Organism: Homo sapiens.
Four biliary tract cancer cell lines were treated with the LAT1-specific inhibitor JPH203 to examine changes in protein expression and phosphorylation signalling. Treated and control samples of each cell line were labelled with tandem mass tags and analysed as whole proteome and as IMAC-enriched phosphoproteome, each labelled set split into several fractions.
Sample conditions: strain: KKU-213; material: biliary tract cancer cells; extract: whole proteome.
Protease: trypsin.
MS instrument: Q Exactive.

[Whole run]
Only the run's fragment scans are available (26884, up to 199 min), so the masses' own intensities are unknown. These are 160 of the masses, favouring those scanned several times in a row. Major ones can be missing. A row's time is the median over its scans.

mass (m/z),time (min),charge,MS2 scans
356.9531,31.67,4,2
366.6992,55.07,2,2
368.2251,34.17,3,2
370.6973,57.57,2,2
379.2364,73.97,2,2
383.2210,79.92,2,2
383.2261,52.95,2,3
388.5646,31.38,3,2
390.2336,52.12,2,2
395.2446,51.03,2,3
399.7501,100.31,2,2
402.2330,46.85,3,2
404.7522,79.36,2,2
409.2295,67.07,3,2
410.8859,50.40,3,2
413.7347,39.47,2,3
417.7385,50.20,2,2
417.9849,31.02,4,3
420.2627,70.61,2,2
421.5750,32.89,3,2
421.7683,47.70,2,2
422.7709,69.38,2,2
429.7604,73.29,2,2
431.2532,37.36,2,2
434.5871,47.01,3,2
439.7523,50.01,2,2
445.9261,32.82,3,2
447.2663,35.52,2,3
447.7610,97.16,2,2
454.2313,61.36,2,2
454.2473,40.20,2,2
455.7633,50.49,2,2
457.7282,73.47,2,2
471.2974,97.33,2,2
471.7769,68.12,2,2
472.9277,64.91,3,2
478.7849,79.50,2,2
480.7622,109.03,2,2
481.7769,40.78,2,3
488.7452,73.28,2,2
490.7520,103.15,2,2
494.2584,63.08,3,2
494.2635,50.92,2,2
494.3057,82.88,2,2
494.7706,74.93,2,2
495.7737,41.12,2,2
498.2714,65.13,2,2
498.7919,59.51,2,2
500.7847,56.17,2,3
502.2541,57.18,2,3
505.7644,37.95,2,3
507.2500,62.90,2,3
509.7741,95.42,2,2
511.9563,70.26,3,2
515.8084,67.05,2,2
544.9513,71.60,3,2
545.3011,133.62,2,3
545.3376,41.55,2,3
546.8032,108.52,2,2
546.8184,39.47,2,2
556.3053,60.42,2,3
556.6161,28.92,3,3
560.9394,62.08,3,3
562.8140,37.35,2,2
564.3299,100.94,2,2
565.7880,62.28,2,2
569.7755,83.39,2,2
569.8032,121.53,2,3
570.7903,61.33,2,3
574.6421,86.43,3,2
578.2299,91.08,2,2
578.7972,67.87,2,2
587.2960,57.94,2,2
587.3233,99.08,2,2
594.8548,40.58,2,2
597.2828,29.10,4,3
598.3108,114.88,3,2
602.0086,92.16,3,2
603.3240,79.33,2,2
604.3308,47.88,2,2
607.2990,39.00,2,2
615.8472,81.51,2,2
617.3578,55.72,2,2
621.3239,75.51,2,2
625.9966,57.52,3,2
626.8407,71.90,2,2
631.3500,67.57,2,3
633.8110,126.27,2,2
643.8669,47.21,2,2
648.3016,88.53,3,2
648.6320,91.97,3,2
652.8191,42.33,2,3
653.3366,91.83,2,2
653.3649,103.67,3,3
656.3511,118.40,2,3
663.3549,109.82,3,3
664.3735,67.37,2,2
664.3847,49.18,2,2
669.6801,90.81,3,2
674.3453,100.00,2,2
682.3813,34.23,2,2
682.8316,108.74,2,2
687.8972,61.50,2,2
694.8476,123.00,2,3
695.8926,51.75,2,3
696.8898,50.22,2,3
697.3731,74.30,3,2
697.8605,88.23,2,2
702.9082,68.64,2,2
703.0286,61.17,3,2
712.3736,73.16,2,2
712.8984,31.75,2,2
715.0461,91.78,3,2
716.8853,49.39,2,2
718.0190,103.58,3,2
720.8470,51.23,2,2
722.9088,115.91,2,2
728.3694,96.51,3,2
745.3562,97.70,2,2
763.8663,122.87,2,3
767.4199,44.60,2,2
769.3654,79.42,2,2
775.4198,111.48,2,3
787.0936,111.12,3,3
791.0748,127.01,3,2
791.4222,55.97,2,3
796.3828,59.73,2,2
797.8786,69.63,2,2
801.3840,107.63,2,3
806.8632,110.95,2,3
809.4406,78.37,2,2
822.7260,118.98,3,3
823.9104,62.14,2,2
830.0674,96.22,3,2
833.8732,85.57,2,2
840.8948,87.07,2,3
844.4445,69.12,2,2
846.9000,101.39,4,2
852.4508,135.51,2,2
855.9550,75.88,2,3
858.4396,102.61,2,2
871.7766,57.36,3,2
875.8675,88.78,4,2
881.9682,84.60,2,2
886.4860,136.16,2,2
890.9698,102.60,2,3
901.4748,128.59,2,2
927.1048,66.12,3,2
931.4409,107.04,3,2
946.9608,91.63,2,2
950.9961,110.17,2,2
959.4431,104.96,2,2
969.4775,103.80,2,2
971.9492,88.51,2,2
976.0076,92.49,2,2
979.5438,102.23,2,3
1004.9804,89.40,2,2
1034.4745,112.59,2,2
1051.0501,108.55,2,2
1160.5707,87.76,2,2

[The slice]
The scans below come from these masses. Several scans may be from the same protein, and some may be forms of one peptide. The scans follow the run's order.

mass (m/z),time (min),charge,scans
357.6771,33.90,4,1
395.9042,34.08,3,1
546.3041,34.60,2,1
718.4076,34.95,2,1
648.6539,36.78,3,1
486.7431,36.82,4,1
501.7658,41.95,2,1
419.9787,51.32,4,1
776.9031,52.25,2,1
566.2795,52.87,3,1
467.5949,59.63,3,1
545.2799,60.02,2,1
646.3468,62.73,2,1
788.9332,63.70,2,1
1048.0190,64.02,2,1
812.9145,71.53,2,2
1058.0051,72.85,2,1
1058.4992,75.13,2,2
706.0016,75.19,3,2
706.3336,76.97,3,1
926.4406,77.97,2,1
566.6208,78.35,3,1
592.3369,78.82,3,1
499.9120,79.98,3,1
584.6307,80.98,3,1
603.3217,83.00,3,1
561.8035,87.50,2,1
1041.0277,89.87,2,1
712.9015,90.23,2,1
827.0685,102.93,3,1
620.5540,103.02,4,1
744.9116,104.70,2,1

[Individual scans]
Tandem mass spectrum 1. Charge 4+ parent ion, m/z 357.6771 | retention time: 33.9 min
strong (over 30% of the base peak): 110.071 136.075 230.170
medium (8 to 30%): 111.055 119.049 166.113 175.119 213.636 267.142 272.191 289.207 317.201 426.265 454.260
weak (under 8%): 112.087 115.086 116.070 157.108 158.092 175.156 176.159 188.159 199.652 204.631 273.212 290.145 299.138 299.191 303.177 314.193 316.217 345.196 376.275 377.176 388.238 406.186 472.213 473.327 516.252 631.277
Top hit: (tmt)-SHYYDSDRR
Estimated probability: 99%
Could also be: -
Peak assignments:
110.071 immonium H
112.087 immonium R-17
136.075 immonium Y
157.108 y_1-18
158.092 y_1-17
166.113 y_2(2+)
175.119 y_1
230.170 intact tag
267.142 y_4(2+)
289.207 a_1
314.193 y_2-17
317.201 b_1
406.186 y_6(2+)
426.265 a_2
454.260 b_2
516.252 y_4-17
631.277 y_5-17

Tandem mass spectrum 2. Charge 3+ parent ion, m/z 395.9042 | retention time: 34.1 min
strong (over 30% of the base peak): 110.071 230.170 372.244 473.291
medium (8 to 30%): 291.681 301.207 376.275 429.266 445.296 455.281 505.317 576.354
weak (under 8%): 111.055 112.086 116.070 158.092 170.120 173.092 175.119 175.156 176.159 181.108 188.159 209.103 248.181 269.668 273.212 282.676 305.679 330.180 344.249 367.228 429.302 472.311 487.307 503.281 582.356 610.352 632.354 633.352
Top hit: (tmt)-AATHAEK(tmt)
Estimated probability: 99%
Could also be: -
Peak assignments:
110.071 immonium H
173.092 internal-AT
181.108 internal-HA-28
209.103 internal-HA
230.170 intact tag
273.212 a_1
301.207 b_1
305.679 b_4(2+)
344.249 a_2
372.244 b_2
376.275 y_1
445.296 a_3
455.281 b_3-18
473.291 b_3
487.307 y_2-18
505.317 y_2
576.354 y_3
582.356 a_4
610.352 b_4

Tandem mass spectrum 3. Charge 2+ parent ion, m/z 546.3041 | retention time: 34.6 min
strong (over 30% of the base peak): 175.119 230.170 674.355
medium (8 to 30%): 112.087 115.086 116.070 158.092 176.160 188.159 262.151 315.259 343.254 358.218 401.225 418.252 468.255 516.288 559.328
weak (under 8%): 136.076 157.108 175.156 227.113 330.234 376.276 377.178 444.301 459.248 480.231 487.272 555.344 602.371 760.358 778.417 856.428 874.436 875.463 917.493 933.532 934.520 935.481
Top hit: (tmt)-ITDDSRR
Estimated probability: 95%
Could also be: -
Peak assignments:
112.087 immonium R-17
157.108 y_1-18
158.092 y_1-17
175.119 y_1
230.170 intact tag
315.259 a_1
343.254 b_1
401.225 y_3-17
418.252 y_3
444.301 b_2
459.248 b_6(2+)
559.328 b_3
674.355 b_4
917.493 b_6

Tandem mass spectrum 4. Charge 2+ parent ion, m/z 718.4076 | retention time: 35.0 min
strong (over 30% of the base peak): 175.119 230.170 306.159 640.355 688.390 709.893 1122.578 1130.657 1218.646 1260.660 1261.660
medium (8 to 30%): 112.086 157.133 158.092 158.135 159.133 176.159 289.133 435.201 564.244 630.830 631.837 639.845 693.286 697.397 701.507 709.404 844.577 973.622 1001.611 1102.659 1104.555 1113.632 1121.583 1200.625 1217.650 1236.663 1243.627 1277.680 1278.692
Top hit: (tmt)-K(tmt)REEEMR
Estimated probability: 85%
Could also be: -
Peak assignments:
112.086 immonium R-17
158.092 y_1-17
175.119 y_1
230.170 intact tag
289.133 y_2-17
306.159 y_2
435.201 y_3
564.244 y_4
693.286 y_5
709.404 precursor-18(2+)
709.893 precursor-17(2+)
844.577 a_3
973.622 a_4
1001.611 b_4
1102.659 a_5
1113.632 b_5-17
1130.657 b_5

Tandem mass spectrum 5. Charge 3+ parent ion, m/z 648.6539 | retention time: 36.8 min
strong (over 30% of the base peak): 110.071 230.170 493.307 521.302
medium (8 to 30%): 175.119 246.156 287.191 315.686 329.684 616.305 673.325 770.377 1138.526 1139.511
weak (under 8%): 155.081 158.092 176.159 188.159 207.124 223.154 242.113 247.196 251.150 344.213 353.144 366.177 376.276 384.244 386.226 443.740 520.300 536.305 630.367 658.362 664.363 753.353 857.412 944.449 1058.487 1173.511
Top hit: (tmt)-GPHHLDNSSPGPGSEAR
Estimated probability: 99%
Could also be: -
Peak assignments:
110.071 immonium H
155.081 internal-PG
158.092 y_1-17
175.119 y_1
223.154 internal-HL-28
230.170 intact tag
242.113 internal-SPG
246.156 y_2
251.150 internal-HL
287.191 b_1
329.684 b_4(2+)
366.177 internal-HLD
384.244 b_2
386.226 b_5(2+)
443.740 b_6(2+)
493.307 a_3
521.302 b_3
616.305 y_6
630.367 a_4
658.362 b_4
673.325 y_7
753.353 y_8-17
770.377 y_8
857.412 y_9
944.449 y_10
1058.487 y_11
1173.511 y_12

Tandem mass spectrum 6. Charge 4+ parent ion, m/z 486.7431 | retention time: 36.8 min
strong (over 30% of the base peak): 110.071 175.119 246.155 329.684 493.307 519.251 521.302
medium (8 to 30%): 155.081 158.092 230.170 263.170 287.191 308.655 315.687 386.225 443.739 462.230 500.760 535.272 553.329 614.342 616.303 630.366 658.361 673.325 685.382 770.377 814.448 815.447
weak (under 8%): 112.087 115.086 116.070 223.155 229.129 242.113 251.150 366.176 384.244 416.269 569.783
The same neutral mass as scan 5, in a different charge state and at about the same time. Shared peaks include that scan's b_4(2+), b_5(2+), b_6(2+), y_1, y_2, y_6, y_7 and y_8.
Top hit: (tmt)-GPHHLDNSSPGPGSEAR
Estimated probability: 99%
Could also be: -
Peak assignments:
110.071 immonium H
112.087 immonium R-17
155.081 internal-PG
158.092 y_1-17
175.119 y_1
223.155 internal-HL-28
229.129 y_2-17
230.170 intact tag
242.113 internal-SPG
246.155 y_2
251.150 internal-HL
287.191 b_1
308.655 y_6(2+)
329.684 b_4(2+)
366.176 internal-HLD
384.244 b_2
386.225 b_5(2+)
443.739 b_6(2+)
462.230 y_4
493.307 a_3
500.760 b_7(2+)
519.251 y_5
521.302 b_3
535.272 b_8-18(2+)
616.303 y_6
630.366 a_4
658.361 b_4
673.325 y_7
770.377 y_8

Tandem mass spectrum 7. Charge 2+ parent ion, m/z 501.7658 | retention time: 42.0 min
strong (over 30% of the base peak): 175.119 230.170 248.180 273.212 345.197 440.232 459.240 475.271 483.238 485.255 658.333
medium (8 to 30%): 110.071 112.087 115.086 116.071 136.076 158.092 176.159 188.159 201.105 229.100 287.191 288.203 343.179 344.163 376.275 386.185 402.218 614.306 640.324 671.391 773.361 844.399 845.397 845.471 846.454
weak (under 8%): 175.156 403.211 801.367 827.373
Top hit: (tmt)-N(deam)GTPPMR
Estimated probability: 95%
Could also be: -
Peak assignments:
112.087 immonium R-17
158.092 y_1-17
175.119 y_1
201.105 internal-PM-28
229.100 internal-PM
230.170 intact tag
345.197 b_1
386.185 y_3-17
402.218 b_2
403.211 y_3
475.271 a_3
483.238 y_4-17
485.255 b_3-18
640.324 y_6-18
658.333 y_6

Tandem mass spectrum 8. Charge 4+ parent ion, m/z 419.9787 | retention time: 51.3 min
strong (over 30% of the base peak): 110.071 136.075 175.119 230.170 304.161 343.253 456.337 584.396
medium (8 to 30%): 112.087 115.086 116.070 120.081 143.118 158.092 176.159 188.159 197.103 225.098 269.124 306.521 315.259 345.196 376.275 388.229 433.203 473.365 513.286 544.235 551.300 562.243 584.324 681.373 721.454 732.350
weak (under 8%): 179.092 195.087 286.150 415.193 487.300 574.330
Top hit: (tmt)-ILQHSHGIEEER
Estimated probability: 99%
Could also be: -
Peak assignments:
110.071 immonium H
112.087 immonium R-17
158.092 y_1-17
175.119 y_1
195.087 internal-HG
197.103 internal-HS-28
225.098 internal-HS
230.170 intact tag
286.150 y_2-18
304.161 y_2
315.259 a_1
343.253 b_1
415.193 y_3-18
433.203 y_3
456.337 b_2
544.235 y_4-18
562.243 y_4
584.396 b_3
721.454 b_4
732.350 y_6

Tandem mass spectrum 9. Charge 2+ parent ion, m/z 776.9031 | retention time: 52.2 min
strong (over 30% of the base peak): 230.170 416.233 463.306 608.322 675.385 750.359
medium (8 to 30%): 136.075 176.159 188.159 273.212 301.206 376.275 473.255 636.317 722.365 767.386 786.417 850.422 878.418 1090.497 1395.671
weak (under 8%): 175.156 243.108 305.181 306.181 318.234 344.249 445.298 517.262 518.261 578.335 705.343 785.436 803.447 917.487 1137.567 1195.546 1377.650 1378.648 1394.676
Top hit: (tmt)-ADGYNQPDSK(tmt)
Estimated probability: 99%
Could also be: -
Peak assignments:
136.075 immonium Y
230.170 intact tag
243.108 internal-NQ
273.212 a_1
301.206 b_1
376.275 y_1
416.233 b_2
445.298 y_2-18
463.306 y_2
473.255 b_3
578.335 y_3
608.322 a_4
636.317 b_4
675.385 y_4
722.365 a_5
750.359 b_5
785.436 y_5-18
786.417 y_5-17
803.447 y_5
850.422 a_6
878.418 b_6
917.487 y_6
1090.497 b_8
1137.567 y_8

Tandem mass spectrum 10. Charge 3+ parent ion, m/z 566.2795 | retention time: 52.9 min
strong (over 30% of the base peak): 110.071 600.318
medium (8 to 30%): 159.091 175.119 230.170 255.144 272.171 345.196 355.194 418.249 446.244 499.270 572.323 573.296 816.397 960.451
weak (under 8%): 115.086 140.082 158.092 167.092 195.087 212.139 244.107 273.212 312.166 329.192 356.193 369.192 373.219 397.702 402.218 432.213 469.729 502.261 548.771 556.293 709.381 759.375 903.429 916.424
Top hit: (tmt)-DTPGHGSGWAETPR
Estimated probability: 99%
Could also be: -
Peak assignments:
110.071 immonium H
158.092 y_1-17
159.091 immonium W
167.092 internal-GH-28
175.119 y_1
195.087 internal-GH
230.170 intact tag
244.107 internal-GW
255.144 y_2-17
272.171 y_2
345.196 b_1
356.193 y_3-17
369.192 b_5(2+)
373.219 y_3
397.702 b_6(2+)
418.249 a_2
432.213 b_7-18(2+)
446.244 b_2
469.729 b_8(2+)
502.261 y_4
572.323 a_4
573.296 y_5
600.318 b_4
759.375 y_6
816.397 y_7
903.429 y_8
960.451 y_9

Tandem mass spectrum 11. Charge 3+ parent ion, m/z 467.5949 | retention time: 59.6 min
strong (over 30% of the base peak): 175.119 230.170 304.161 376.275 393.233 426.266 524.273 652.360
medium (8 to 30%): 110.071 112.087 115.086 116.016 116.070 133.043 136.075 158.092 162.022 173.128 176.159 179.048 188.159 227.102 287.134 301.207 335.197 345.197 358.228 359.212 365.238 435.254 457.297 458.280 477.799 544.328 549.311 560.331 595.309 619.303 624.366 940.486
Top hit: (tmt)-GRPEISLDER
Estimated probability: 99%
Could also be: -
Peak assignments:
112.087 immonium R-17
158.092 y_1-17
175.119 y_1
230.170 intact tag
287.134 y_2-17
304.161 y_2
335.197 b_4(2+)
426.266 b_2-17
435.254 b_6(2+)
549.311 b_8(2+)
619.303 y_5
652.360 b_4-17

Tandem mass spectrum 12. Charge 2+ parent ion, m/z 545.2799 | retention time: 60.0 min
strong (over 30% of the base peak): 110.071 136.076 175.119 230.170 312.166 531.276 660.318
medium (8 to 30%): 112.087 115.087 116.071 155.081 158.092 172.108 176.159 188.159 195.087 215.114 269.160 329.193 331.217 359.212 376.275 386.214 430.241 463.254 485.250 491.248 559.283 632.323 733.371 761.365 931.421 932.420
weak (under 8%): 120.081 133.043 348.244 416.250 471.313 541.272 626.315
Top hit: (tmt)-WDETPGR
Estimated probability: 99%
Could also be: -
Peak assignments:
112.087 immonium R-17
158.092 y_1-17
175.119 y_1
215.114 y_2-17
230.170 intact tag
312.166 y_3-17
329.193 y_3
416.250 b_1
430.241 y_4
531.276 b_2
541.272 y_5-18
559.283 y_5
632.323 a_3
660.318 b_3
733.371 a_4
761.365 b_4

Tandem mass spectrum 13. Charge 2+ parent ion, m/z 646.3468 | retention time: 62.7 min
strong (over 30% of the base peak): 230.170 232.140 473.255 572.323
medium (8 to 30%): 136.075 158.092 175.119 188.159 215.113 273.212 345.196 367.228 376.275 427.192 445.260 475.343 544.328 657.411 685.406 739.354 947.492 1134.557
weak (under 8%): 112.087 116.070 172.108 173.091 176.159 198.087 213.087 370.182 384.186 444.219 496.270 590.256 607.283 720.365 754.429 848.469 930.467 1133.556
Top hit: (tmt)-DQVIYPDGR
Estimated probability: 99%
Could also be: -
Peak assignments:
112.087 immonium R-17
136.075 immonium Y
158.092 y_1-17
175.119 y_1
213.087 internal-PD
215.113 y_2-17
230.170 intact tag
232.140 y_2
345.196 b_1
427.192 y_4-17
444.219 y_4
445.260 a_2
473.255 b_2
544.328 a_3
572.323 b_3
590.256 y_5-17
607.283 y_5
657.411 a_4
685.406 b_4
720.365 y_6
848.469 b_5
930.467 y_8-17
947.492 y_8

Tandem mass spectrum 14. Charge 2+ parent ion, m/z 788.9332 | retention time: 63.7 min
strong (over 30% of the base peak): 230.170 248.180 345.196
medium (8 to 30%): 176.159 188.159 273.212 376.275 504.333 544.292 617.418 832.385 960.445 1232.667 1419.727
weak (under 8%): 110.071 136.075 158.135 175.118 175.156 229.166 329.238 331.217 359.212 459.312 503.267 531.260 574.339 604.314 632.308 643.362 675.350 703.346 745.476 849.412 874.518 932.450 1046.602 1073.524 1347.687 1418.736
Top hit: (tmt)-N(deam)GETAEQLQK(tmt)
Estimated probability: 99%
Could also be: -
Peak assignments:
230.170 intact tag
345.196 b_1
376.275 y_1
503.267 a_3
504.333 y_2
531.260 b_3
604.314 a_4
617.418 y_3
632.308 b_4
675.350 a_5
703.346 b_5
745.476 y_4
832.385 b_6
874.518 y_5
932.450 a_7
960.445 b_7
1046.602 y_7
1073.524 b_8
1232.667 y_9

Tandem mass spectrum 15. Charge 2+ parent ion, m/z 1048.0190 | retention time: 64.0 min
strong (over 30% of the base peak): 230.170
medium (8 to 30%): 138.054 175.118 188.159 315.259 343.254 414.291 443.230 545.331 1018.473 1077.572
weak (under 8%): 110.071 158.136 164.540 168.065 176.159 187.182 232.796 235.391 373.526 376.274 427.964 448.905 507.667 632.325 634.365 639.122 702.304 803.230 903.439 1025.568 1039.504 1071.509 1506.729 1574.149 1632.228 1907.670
Top hit: (tmt)-IAMENDDGRTEEEK(tmt)
Estimated probability: 99%
Could also be: -
Peak assignments:
230.170 intact tag
315.259 a_1
343.254 b_1
376.274 y_1
414.291 b_2
545.331 b_3
634.365 y_3
903.439 b_6
1018.473 b_7
1039.504 precursor-17(2+)
1077.572 y_7

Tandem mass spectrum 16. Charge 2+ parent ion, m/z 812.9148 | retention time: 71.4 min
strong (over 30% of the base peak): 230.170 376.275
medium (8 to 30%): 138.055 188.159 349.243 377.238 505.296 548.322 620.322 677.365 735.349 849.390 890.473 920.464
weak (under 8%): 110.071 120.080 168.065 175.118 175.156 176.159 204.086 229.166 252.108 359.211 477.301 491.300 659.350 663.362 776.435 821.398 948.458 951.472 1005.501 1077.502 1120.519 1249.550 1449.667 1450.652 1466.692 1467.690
Top hit: (tmt)-FQDDNVEGDK(tmt)
Estimated probability: 99%
Could also be: -
Peak assignments:
120.080 immonium F
230.170 intact tag
349.243 a_1
376.275 y_1
377.238 b_1
477.301 a_2
491.300 y_2
505.296 b_2
548.322 y_3
620.322 b_3
659.350 y_4-18
677.365 y_4
735.349 b_4
776.435 y_5
821.398 a_5
849.390 b_5
890.473 y_6
920.464 a_6
948.458 b_6
1005.501 y_7
1077.502 b_7
1120.519 y_8
1249.550 b_9

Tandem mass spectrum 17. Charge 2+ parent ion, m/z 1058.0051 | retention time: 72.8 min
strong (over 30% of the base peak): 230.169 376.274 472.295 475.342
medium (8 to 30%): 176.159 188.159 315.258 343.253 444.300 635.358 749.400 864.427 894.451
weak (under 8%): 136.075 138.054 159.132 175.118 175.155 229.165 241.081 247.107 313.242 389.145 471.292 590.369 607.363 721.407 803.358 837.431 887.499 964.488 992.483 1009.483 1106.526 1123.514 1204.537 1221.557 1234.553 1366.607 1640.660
Top hit: (tmt)-IEYNDQNDGSC(cam)DVK(tmt)
Estimated probability: 99%
Could also be: -
Peak assignments:
136.075 immonium Y
230.169 intact tag
315.258 a_1
343.253 b_1
376.274 y_1
444.300 a_2
472.295 b_2
475.342 y_2
590.369 y_3
607.363 a_3
635.358 b_3
721.407 a_4
749.400 b_4
837.431 y_5
864.427 b_5
894.451 y_6
964.488 a_6
992.483 b_6
1009.483 y_7
1106.526 b_7
1123.514 y_8
1204.537 b_8-17
1221.557 b_8
1234.553 y_9-17
1366.607 y_10
1640.660 b_12

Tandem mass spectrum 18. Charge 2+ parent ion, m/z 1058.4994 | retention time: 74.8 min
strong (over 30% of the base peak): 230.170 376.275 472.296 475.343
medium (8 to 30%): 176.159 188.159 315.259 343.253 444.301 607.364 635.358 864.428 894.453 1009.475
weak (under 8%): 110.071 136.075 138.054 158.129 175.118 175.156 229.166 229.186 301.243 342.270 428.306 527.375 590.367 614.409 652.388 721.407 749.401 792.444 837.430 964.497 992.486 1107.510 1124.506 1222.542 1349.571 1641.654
Compared with scan 17, the neutral mass is about 0.99 Da heavier. Recurring here: that scan's b_5, b_6, y_1, y_2, y_3, y_5, y_6 and y_7. Moved by the same mass: that scan's b_7 to 1107.510, b_8 to 1222.542, b_12 to 1641.654, y_8 to 1124.506.
Top hit: (tmt)-IEYNDQN(deam)DGSC(cam)DVK(tmt)
Estimated probability: 99%
Could also be: -
Peak assignments:
136.075 immonium Y
230.170 intact tag
315.259 a_1
343.253 b_1
376.275 y_1
444.301 a_2
472.296 b_2
475.343 y_2
590.367 y_3
607.364 a_3
635.358 b_3
721.407 a_4
749.401 b_4
837.430 y_5
864.428 b_5
894.453 y_6
964.497 a_6
992.486 b_6
1009.475 y_7
1107.510 b_7
1124.506 y_8
1222.542 b_8
1349.571 b_10-17
1641.654 b_12

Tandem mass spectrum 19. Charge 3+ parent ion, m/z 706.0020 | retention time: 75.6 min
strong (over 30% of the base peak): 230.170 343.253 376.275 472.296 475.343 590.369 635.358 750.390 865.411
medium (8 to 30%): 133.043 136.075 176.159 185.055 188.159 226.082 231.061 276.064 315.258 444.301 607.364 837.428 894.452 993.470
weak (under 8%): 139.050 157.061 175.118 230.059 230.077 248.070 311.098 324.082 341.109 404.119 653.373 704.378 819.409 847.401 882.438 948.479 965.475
Same neutral mass as scan 18, in a different charge state. A modification may sit on another residue here, which would move the fragments between the two sites. Recurring here: that scan's b_1, b_2, b_3, y_1, y_2, y_3, y_5 and y_6.
Top hit: (tmt)-IEYN(deam)DQNDGSC(cam)DVK(tmt)
Estimated probability: 95%
Could also be: -
Peak assignments:
133.043 immonium C(cam)
136.075 immonium Y
230.059 internal-SC(cam)-18
230.077 internal-ND
230.170 intact tag
231.061 internal-N(deam)D
248.070 internal-SC(cam)
276.064 internal-C(cam)D
315.258 a_1
343.253 b_1
376.275 y_1
444.301 a_2
472.296 b_2
475.343 y_2
590.369 y_3
607.364 a_3
635.358 b_3
750.390 b_4
837.428 y_5
847.401 b_5-18
865.411 b_5
894.452 y_6
965.475 a_6
993.470 b_6

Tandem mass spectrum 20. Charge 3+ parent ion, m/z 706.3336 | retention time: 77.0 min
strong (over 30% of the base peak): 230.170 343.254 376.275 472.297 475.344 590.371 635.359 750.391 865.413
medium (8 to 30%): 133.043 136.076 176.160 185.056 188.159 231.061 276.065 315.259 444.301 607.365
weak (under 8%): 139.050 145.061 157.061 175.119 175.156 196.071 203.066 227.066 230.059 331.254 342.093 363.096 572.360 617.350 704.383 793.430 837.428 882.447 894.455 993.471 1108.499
Top hit: (tmt)-IEYN(deam)DQN(deam)DGSC(cam)DVK(tmt)
Estimated probability: 45%
Could also be: (tmt)-IEYN(deam)DQNDGSC(cam)DVK(tmt) at M+1 40%
Deamidation and a 13C precursor both add about 1 Da.
Peak assignments (best match):
133.043 immonium C(cam)
136.076 immonium Y
145.061 internal-GS
203.066 internal-N(deam)D-28
230.170 intact tag
231.061 internal-N(deam)D
276.065 internal-C(cam)D
315.259 a_1
343.254 b_1
363.096 internal-SC(cam)D
376.275 y_1
444.301 a_2
472.297 b_2
475.344 y_2
572.360 y_3-18
590.371 y_3
607.365 a_3
617.350 b_3-18
635.359 b_3
750.391 b_4
837.428 y_5
865.413 b_5
894.455 y_6
993.471 b_6
1108.499 b_7

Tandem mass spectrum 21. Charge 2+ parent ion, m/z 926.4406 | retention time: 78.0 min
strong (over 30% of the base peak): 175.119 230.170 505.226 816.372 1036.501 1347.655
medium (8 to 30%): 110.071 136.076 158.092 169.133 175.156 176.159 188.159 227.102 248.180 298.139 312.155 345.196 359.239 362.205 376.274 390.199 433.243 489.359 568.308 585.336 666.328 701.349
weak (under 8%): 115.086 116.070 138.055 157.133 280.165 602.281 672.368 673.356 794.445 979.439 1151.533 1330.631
Top hit: (tmt)-C(cam)DPVDYSNSPEALR
Estimated probability: 99%
Could also be: -
Peak assignments:
136.076 immonium Y
158.092 y_1-17
175.119 y_1
227.102 internal-PE
230.170 intact tag
298.139 internal-PEA
312.155 internal-DPV
359.239 y_3
362.205 a_1
390.199 b_1
505.226 b_2
568.308 y_5-17
585.336 y_5
602.281 b_3
672.368 y_6
673.356 a_4
701.349 b_4
816.372 b_5
979.439 b_6
1036.501 y_9
1151.533 y_10
1330.631 y_12-17
1347.655 y_12

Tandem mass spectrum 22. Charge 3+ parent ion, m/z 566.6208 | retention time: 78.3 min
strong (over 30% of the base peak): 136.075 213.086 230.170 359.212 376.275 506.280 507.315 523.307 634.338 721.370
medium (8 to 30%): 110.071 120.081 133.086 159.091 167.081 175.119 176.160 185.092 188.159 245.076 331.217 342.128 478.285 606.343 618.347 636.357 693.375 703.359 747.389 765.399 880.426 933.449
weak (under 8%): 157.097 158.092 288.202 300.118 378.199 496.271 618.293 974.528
Top hit: (tmt)-EFQSPDEEMK(tmt)
Estimated probability: 99%
Could also be: -
Peak assignments:
120.081 immonium F
157.097 internal-SP-28
167.081 internal-SP-18
185.092 internal-SP
213.086 internal-PD
230.170 intact tag
245.076 internal-DE
300.118 internal-SPD
331.217 a_1
342.128 internal-PDE
359.212 b_1
376.275 y_1
478.285 a_2
506.280 b_2
507.315 y_2
606.343 a_3
618.347 y_3-18
634.338 b_3
636.357 y_3
693.375 a_4
703.359 b_4-18
721.370 b_4
747.389 y_4-18
765.399 y_4
880.426 y_5
933.449 b_6

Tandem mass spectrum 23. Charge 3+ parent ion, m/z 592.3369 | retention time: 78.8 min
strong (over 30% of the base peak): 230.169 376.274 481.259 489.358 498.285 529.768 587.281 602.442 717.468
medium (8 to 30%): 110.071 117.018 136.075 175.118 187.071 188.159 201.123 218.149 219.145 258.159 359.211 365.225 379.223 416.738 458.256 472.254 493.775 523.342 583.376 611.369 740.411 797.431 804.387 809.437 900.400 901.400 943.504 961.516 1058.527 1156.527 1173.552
Top hit: (tmt)-ERLEGEN(deam)DLLK(tmt)
Estimated probability: 99%
Could also be: -
Peak assignments:
187.071 internal-EG
230.169 intact tag
258.159 b_2(2+)
359.211 b_1
376.274 y_1
379.223 b_4(2+)
472.254 b_6(2+)
489.358 y_2
498.285 b_2-17
529.768 b_7(2+)
587.281 b_8(2+)
602.442 y_3
611.369 b_3-17
717.468 y_4
740.411 b_4-17
797.431 b_5-17
943.504 b_6
1058.527 b_7
1156.527 b_8-17
1173.552 b_8

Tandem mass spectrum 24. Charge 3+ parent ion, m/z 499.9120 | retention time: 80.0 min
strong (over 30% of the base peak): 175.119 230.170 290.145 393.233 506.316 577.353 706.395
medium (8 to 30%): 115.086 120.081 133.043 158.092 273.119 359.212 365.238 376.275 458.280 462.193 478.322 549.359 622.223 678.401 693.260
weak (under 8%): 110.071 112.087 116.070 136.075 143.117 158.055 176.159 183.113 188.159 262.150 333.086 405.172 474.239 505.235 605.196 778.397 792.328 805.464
Top hit: (tmt)-YLAEVAC(cam)GDDR
Estimated probability: 99%
Could also be: -
Peak assignments:
112.087 immonium R-17
133.043 immonium C(cam)
136.075 immonium Y
158.092 y_1-17
175.119 y_1
230.170 intact tag
273.119 y_2-17
290.145 y_2
333.086 internal-C(cam)GD
365.238 a_1
393.233 b_1
405.172 y_3
462.193 y_4
478.322 a_2
506.316 b_2
549.359 a_3
577.353 b_3
605.196 y_5-17
622.223 y_5
678.401 a_4
693.260 y_6
706.395 b_4
792.328 y_7
805.464 b_5

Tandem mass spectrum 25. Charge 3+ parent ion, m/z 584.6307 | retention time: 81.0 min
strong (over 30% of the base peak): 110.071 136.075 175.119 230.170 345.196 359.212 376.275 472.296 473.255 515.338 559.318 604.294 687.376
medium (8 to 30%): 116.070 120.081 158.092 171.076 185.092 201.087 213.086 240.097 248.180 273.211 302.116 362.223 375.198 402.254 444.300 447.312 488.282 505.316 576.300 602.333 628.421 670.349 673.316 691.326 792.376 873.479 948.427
Top hit: (tmt)-DQMSTSSVQALAER
Estimated probability: 99%
Could also be: -
Peak assignments:
158.092 y_1-17
175.119 y_1
201.087 internal-AE
230.170 intact tag
345.196 b_1
375.198 y_3
473.255 b_2
488.282 y_4
559.318 y_5
576.300 a_3
604.294 b_3
670.349 y_6-17
673.316 b_4-18
687.376 y_6
691.326 b_4
792.376 b_5
873.479 y_8
948.427 b_7-18

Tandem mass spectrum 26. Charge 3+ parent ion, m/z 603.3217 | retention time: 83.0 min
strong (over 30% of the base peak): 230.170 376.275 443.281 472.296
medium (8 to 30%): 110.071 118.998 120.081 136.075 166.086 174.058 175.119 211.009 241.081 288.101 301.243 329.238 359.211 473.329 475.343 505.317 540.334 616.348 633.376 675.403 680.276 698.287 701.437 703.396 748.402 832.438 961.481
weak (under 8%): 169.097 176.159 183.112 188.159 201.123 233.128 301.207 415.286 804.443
Top hit: (tmt)-VNPYEEVDQEK(tmt)
Estimated probability: 99%
Could also be: -
Peak assignments:
136.075 immonium Y
230.170 intact tag
301.243 a_1
329.238 b_1
376.275 y_1
415.286 a_2
443.281 b_2
505.317 y_2
540.334 b_3
616.348 y_3-17
633.376 y_3
675.403 a_4
703.396 b_4
748.402 y_4
804.443 a_5
832.438 b_5
961.481 b_6

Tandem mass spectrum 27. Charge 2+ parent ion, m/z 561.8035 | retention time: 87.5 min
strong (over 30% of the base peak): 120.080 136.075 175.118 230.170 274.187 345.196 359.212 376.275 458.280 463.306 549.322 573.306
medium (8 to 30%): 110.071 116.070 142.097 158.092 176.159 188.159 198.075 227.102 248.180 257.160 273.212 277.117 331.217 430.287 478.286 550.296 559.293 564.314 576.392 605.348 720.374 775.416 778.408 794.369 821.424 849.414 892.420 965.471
Top hit: (tmt)-DLN(deam)FEVR
Estimated probability: 99%
Could also be: -
Peak assignments:
120.080 immonium F
158.092 y_1-17
175.118 y_1
230.170 intact tag
257.160 y_2-17
274.187 y_2
277.117 internal-FE
345.196 b_1
430.287 a_2
458.280 b_2
550.296 y_4
573.306 b_3
720.374 b_4
778.408 y_6
821.424 a_5
849.414 b_5

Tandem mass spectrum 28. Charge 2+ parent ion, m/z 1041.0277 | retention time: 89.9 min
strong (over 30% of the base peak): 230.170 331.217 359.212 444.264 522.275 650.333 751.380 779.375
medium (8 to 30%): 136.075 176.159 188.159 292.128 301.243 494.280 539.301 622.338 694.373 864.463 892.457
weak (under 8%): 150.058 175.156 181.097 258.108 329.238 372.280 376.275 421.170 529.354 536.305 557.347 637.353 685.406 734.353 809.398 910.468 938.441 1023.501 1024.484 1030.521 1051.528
Top hit: (tmt)-VDIQTEDLEDGTC(cam)K(tmt)
Estimated probability: 99%
Could also be: -
Peak assignments:
230.170 intact tag
301.243 a_1
329.238 b_1
376.275 y_1
444.264 b_2
529.354 a_3
536.305 y_2
557.347 b_3
637.353 y_3
685.406 b_4
694.373 y_4
809.398 y_5
938.441 y_6
1030.521 b_7
1051.528 y_7

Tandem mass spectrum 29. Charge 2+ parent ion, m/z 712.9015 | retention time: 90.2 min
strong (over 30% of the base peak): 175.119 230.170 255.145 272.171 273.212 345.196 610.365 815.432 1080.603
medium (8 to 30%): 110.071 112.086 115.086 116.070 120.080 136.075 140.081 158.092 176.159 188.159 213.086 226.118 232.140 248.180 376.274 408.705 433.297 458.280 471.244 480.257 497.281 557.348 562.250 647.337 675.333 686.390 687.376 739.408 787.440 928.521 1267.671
Top hit: (tmt)-N(deam)LVEELPQPR
Estimated probability: 99%
Could also be: -
Peak assignments:
112.086 immonium R-17
158.092 y_1-17
175.119 y_1
226.118 internal-PQ
230.170 intact tag
255.145 y_2-17
272.171 y_2
345.196 b_1
458.280 b_2
471.244 internal-LVEE
480.257 y_4-17
497.281 y_4
557.348 b_3
610.365 y_5
686.390 b_4
739.408 y_6
787.440 a_5
815.432 b_5
928.521 b_6
1080.603 y_9

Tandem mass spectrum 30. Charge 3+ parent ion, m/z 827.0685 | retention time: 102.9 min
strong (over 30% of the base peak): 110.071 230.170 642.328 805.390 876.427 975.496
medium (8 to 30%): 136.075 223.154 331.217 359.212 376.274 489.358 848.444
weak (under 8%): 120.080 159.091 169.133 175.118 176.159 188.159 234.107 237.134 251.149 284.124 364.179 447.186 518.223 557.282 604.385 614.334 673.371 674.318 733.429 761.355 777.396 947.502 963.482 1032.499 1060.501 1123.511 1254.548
Top hit: (tmt)-EPGEYAVHIMC(cam)DDEDIK(tmt)
Estimated probability: 99%
Could also be: -
Peak assignments:
110.071 immonium H
136.075 immonium Y
223.154 internal-HI-28
230.170 intact tag
237.134 internal-VH
251.149 internal-HI
284.124 internal-PGE
331.217 a_1
359.212 b_1
376.274 y_1
447.186 internal-PGEY
489.358 y_2
518.223 internal-PGEYA
604.385 y_3
614.334 a_4
642.328 b_4
733.429 y_4
777.396 a_5
805.390 b_5
876.427 b_6
947.502 a_7
963.482 y_6
975.496 b_7
1123.511 y_7
1254.548 y_8

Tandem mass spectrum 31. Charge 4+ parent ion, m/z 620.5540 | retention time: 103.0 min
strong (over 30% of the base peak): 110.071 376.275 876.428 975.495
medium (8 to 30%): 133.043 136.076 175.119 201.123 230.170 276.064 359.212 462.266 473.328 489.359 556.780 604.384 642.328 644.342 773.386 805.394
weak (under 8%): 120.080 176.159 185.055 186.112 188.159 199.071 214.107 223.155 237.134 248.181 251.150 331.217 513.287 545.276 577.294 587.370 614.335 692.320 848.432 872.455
Same neutral mass as scan 30, in a different charge state and at about the same time. The peaks in common include scan 30's b_1, b_4, b_5, b_6, b_7, y_1, y_2 and y_3.
Top hit: (tmt)-EPGEYAVHIMC(cam)DDEDIK(tmt)
Estimated probability: 99%
Could also be: -
Peak assignments:
110.071 immonium H
133.043 immonium C(cam)
136.076 immonium Y
223.155 internal-HI-28
230.170 intact tag
237.134 internal-VH
251.150 internal-HI
276.064 internal-C(cam)D
331.217 a_1
359.212 b_1
376.275 y_1
489.359 y_2
513.287 b_3
556.780 b_8(2+)
604.384 y_3
614.335 a_4
642.328 b_4
805.394 b_5
848.432 a_6
876.428 b_6
975.495 b_7

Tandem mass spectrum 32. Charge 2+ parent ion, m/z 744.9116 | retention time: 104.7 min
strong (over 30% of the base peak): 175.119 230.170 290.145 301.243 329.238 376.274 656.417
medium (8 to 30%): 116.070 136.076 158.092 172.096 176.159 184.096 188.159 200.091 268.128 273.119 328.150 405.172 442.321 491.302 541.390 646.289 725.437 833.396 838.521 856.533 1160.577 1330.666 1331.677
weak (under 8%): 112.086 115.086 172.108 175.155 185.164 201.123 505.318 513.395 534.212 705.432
Top hit: (tmt)-VLVDSLVEDDR
Estimated probability: 99%
Could also be: -
Peak assignments:
112.086 immonium R-17
158.092 y_1-17
175.119 y_1
201.123 internal-SL
230.170 intact tag
273.119 y_2-17
290.145 y_2
301.243 a_1
329.238 b_1
405.172 y_3
442.321 b_2
513.395 a_3
534.212 y_4
541.390 b_3
656.417 b_4
725.437 b_5-18
833.396 y_7
838.521 b_6-18
856.533 b_6
1160.577 y_10

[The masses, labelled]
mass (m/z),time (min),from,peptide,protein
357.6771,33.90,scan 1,(tmt)-SHYYDSDRR,SETD2
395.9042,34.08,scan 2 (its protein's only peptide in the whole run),(tmt)-AATHAEK(tmt),UTP20 (rests on one peptide)
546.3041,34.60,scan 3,(tmt)-ITDDSRR,FLNB
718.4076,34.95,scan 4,(tmt)-K(tmt)REEEMR,TMED10
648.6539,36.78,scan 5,(tmt)-GPHHLDNSSPGPGSEAR,ATXN2L
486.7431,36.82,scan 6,(tmt)-GPHHLDNSSPGPGSEAR,ATXN2L
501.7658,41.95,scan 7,(tmt)-N(deam)GTPPMR,SF3B1
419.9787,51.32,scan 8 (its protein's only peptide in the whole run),(tmt)-ILQHSHGIEEER,ARHGEF2 (rests on one peptide)
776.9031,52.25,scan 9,(tmt)-ADGYNQPDSK(tmt),HNRNPR (or a close relative)
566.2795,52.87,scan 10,(tmt)-DTPGHGSGWAETPR,SF3B1
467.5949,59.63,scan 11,(tmt)-GRPEISLDER,SETD2
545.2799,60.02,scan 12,(tmt)-WDETPGR,SF3B1
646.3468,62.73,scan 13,(tmt)-DQVIYPDGR,ABCD3
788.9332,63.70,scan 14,(tmt)-N(deam)GETAEQLQK(tmt),PARP4
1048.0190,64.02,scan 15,(tmt)-IAMENDDGRTEEEK(tmt),ATXN2L
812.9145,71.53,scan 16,(tmt)-FQDDNVEGDK(tmt),NUP205
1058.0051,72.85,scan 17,(tmt)-IEYNDQNDGSC(cam)DVK(tmt),FLNB
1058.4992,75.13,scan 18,(tmt)-IEYNDQN(deam)DGSC(cam)DVK(tmt),FLNB
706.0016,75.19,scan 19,(tmt)-IEYN(deam)DQNDGSC(cam)DVK(tmt),FLNB
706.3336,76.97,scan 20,(tmt)-IEYN(deam)DQN(deam)DGSC(cam)DVK(tmt) (uncertain),FLNB
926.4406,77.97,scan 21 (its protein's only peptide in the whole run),(tmt)-C(cam)DPVDYSNSPEALR,ELOVL1 (rests on one peptide)
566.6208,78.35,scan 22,(tmt)-EFQSPDEEMK(tmt),SF3B1
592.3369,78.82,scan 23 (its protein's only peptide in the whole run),(tmt)-ERLEGEN(deam)DLLK(tmt),CALCOCO2 (rests on one peptide)
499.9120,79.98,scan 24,(tmt)-YLAEVAC(cam)GDDR,YWHAQ
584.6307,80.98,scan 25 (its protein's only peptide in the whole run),(tmt)-DQMSTSSVQALAER,STX6 (rests on one peptide)
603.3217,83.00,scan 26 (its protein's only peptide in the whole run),(tmt)-VNPYEEVDQEK(tmt),MGME1 (rests on one peptide)
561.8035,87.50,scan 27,(tmt)-DLN(deam)FEVR,ABCD3
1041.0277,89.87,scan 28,(tmt)-VDIQTEDLEDGTC(cam)K(tmt),FLNB
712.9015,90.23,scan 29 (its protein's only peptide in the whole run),(tmt)-N(deam)LVEELPQPR,MRPL13 (rests on one peptide)
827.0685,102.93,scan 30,(tmt)-EPGEYAVHIMC(cam)DDEDIK(tmt),FLNB
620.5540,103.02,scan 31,(tmt)-EPGEYAVHIMC(cam)DDEDIK(tmt),FLNB
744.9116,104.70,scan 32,(tmt)-VLVDSLVEDDR,NUP205

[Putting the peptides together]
- Scans 1 and 11: 2 peptides of Histone-lysine N-methyltransferase SETD2 (SETD2, Q9BYW2). These scans cover residues 425-433 and 975-984 of its 2564 residues.
- Scans 3, 17, 18, 19, 20, 28, 30 and 31: 4 peptides of Filamin-B (FLNB, O75369). These scans cover residues 594-607, 612-628, 1908-1914 and 2045-2058 of its 2602 residues.
- Scans 5, 6 and 15: 2 peptides of Ataxin-2-like protein (ATXN2L, Q8WWM7). These scans cover residues 313-326 and 383-399 of its 1075 residues.
- Scans 7, 10, 12 and 22: 4 peptides of Splicing factor 3B subunit 1 (SF3B1, O75533). These scans cover residues 232-238, 302-315, 506-512 and 776-785 of its 1304 residues.
- Scans 13 and 27: 2 peptides of ATP-binding cassette sub-family D member 3 (ABCD3, P28288). These scans cover residues 458-464 and 521-529 of its 659 residues.
- Scans 16 and 32: 2 peptides of Nuclear pore complex protein Nup205 (NUP205, Q92621). These scans cover residues 1524-1534 and 1733-1742 of its 2012 residues.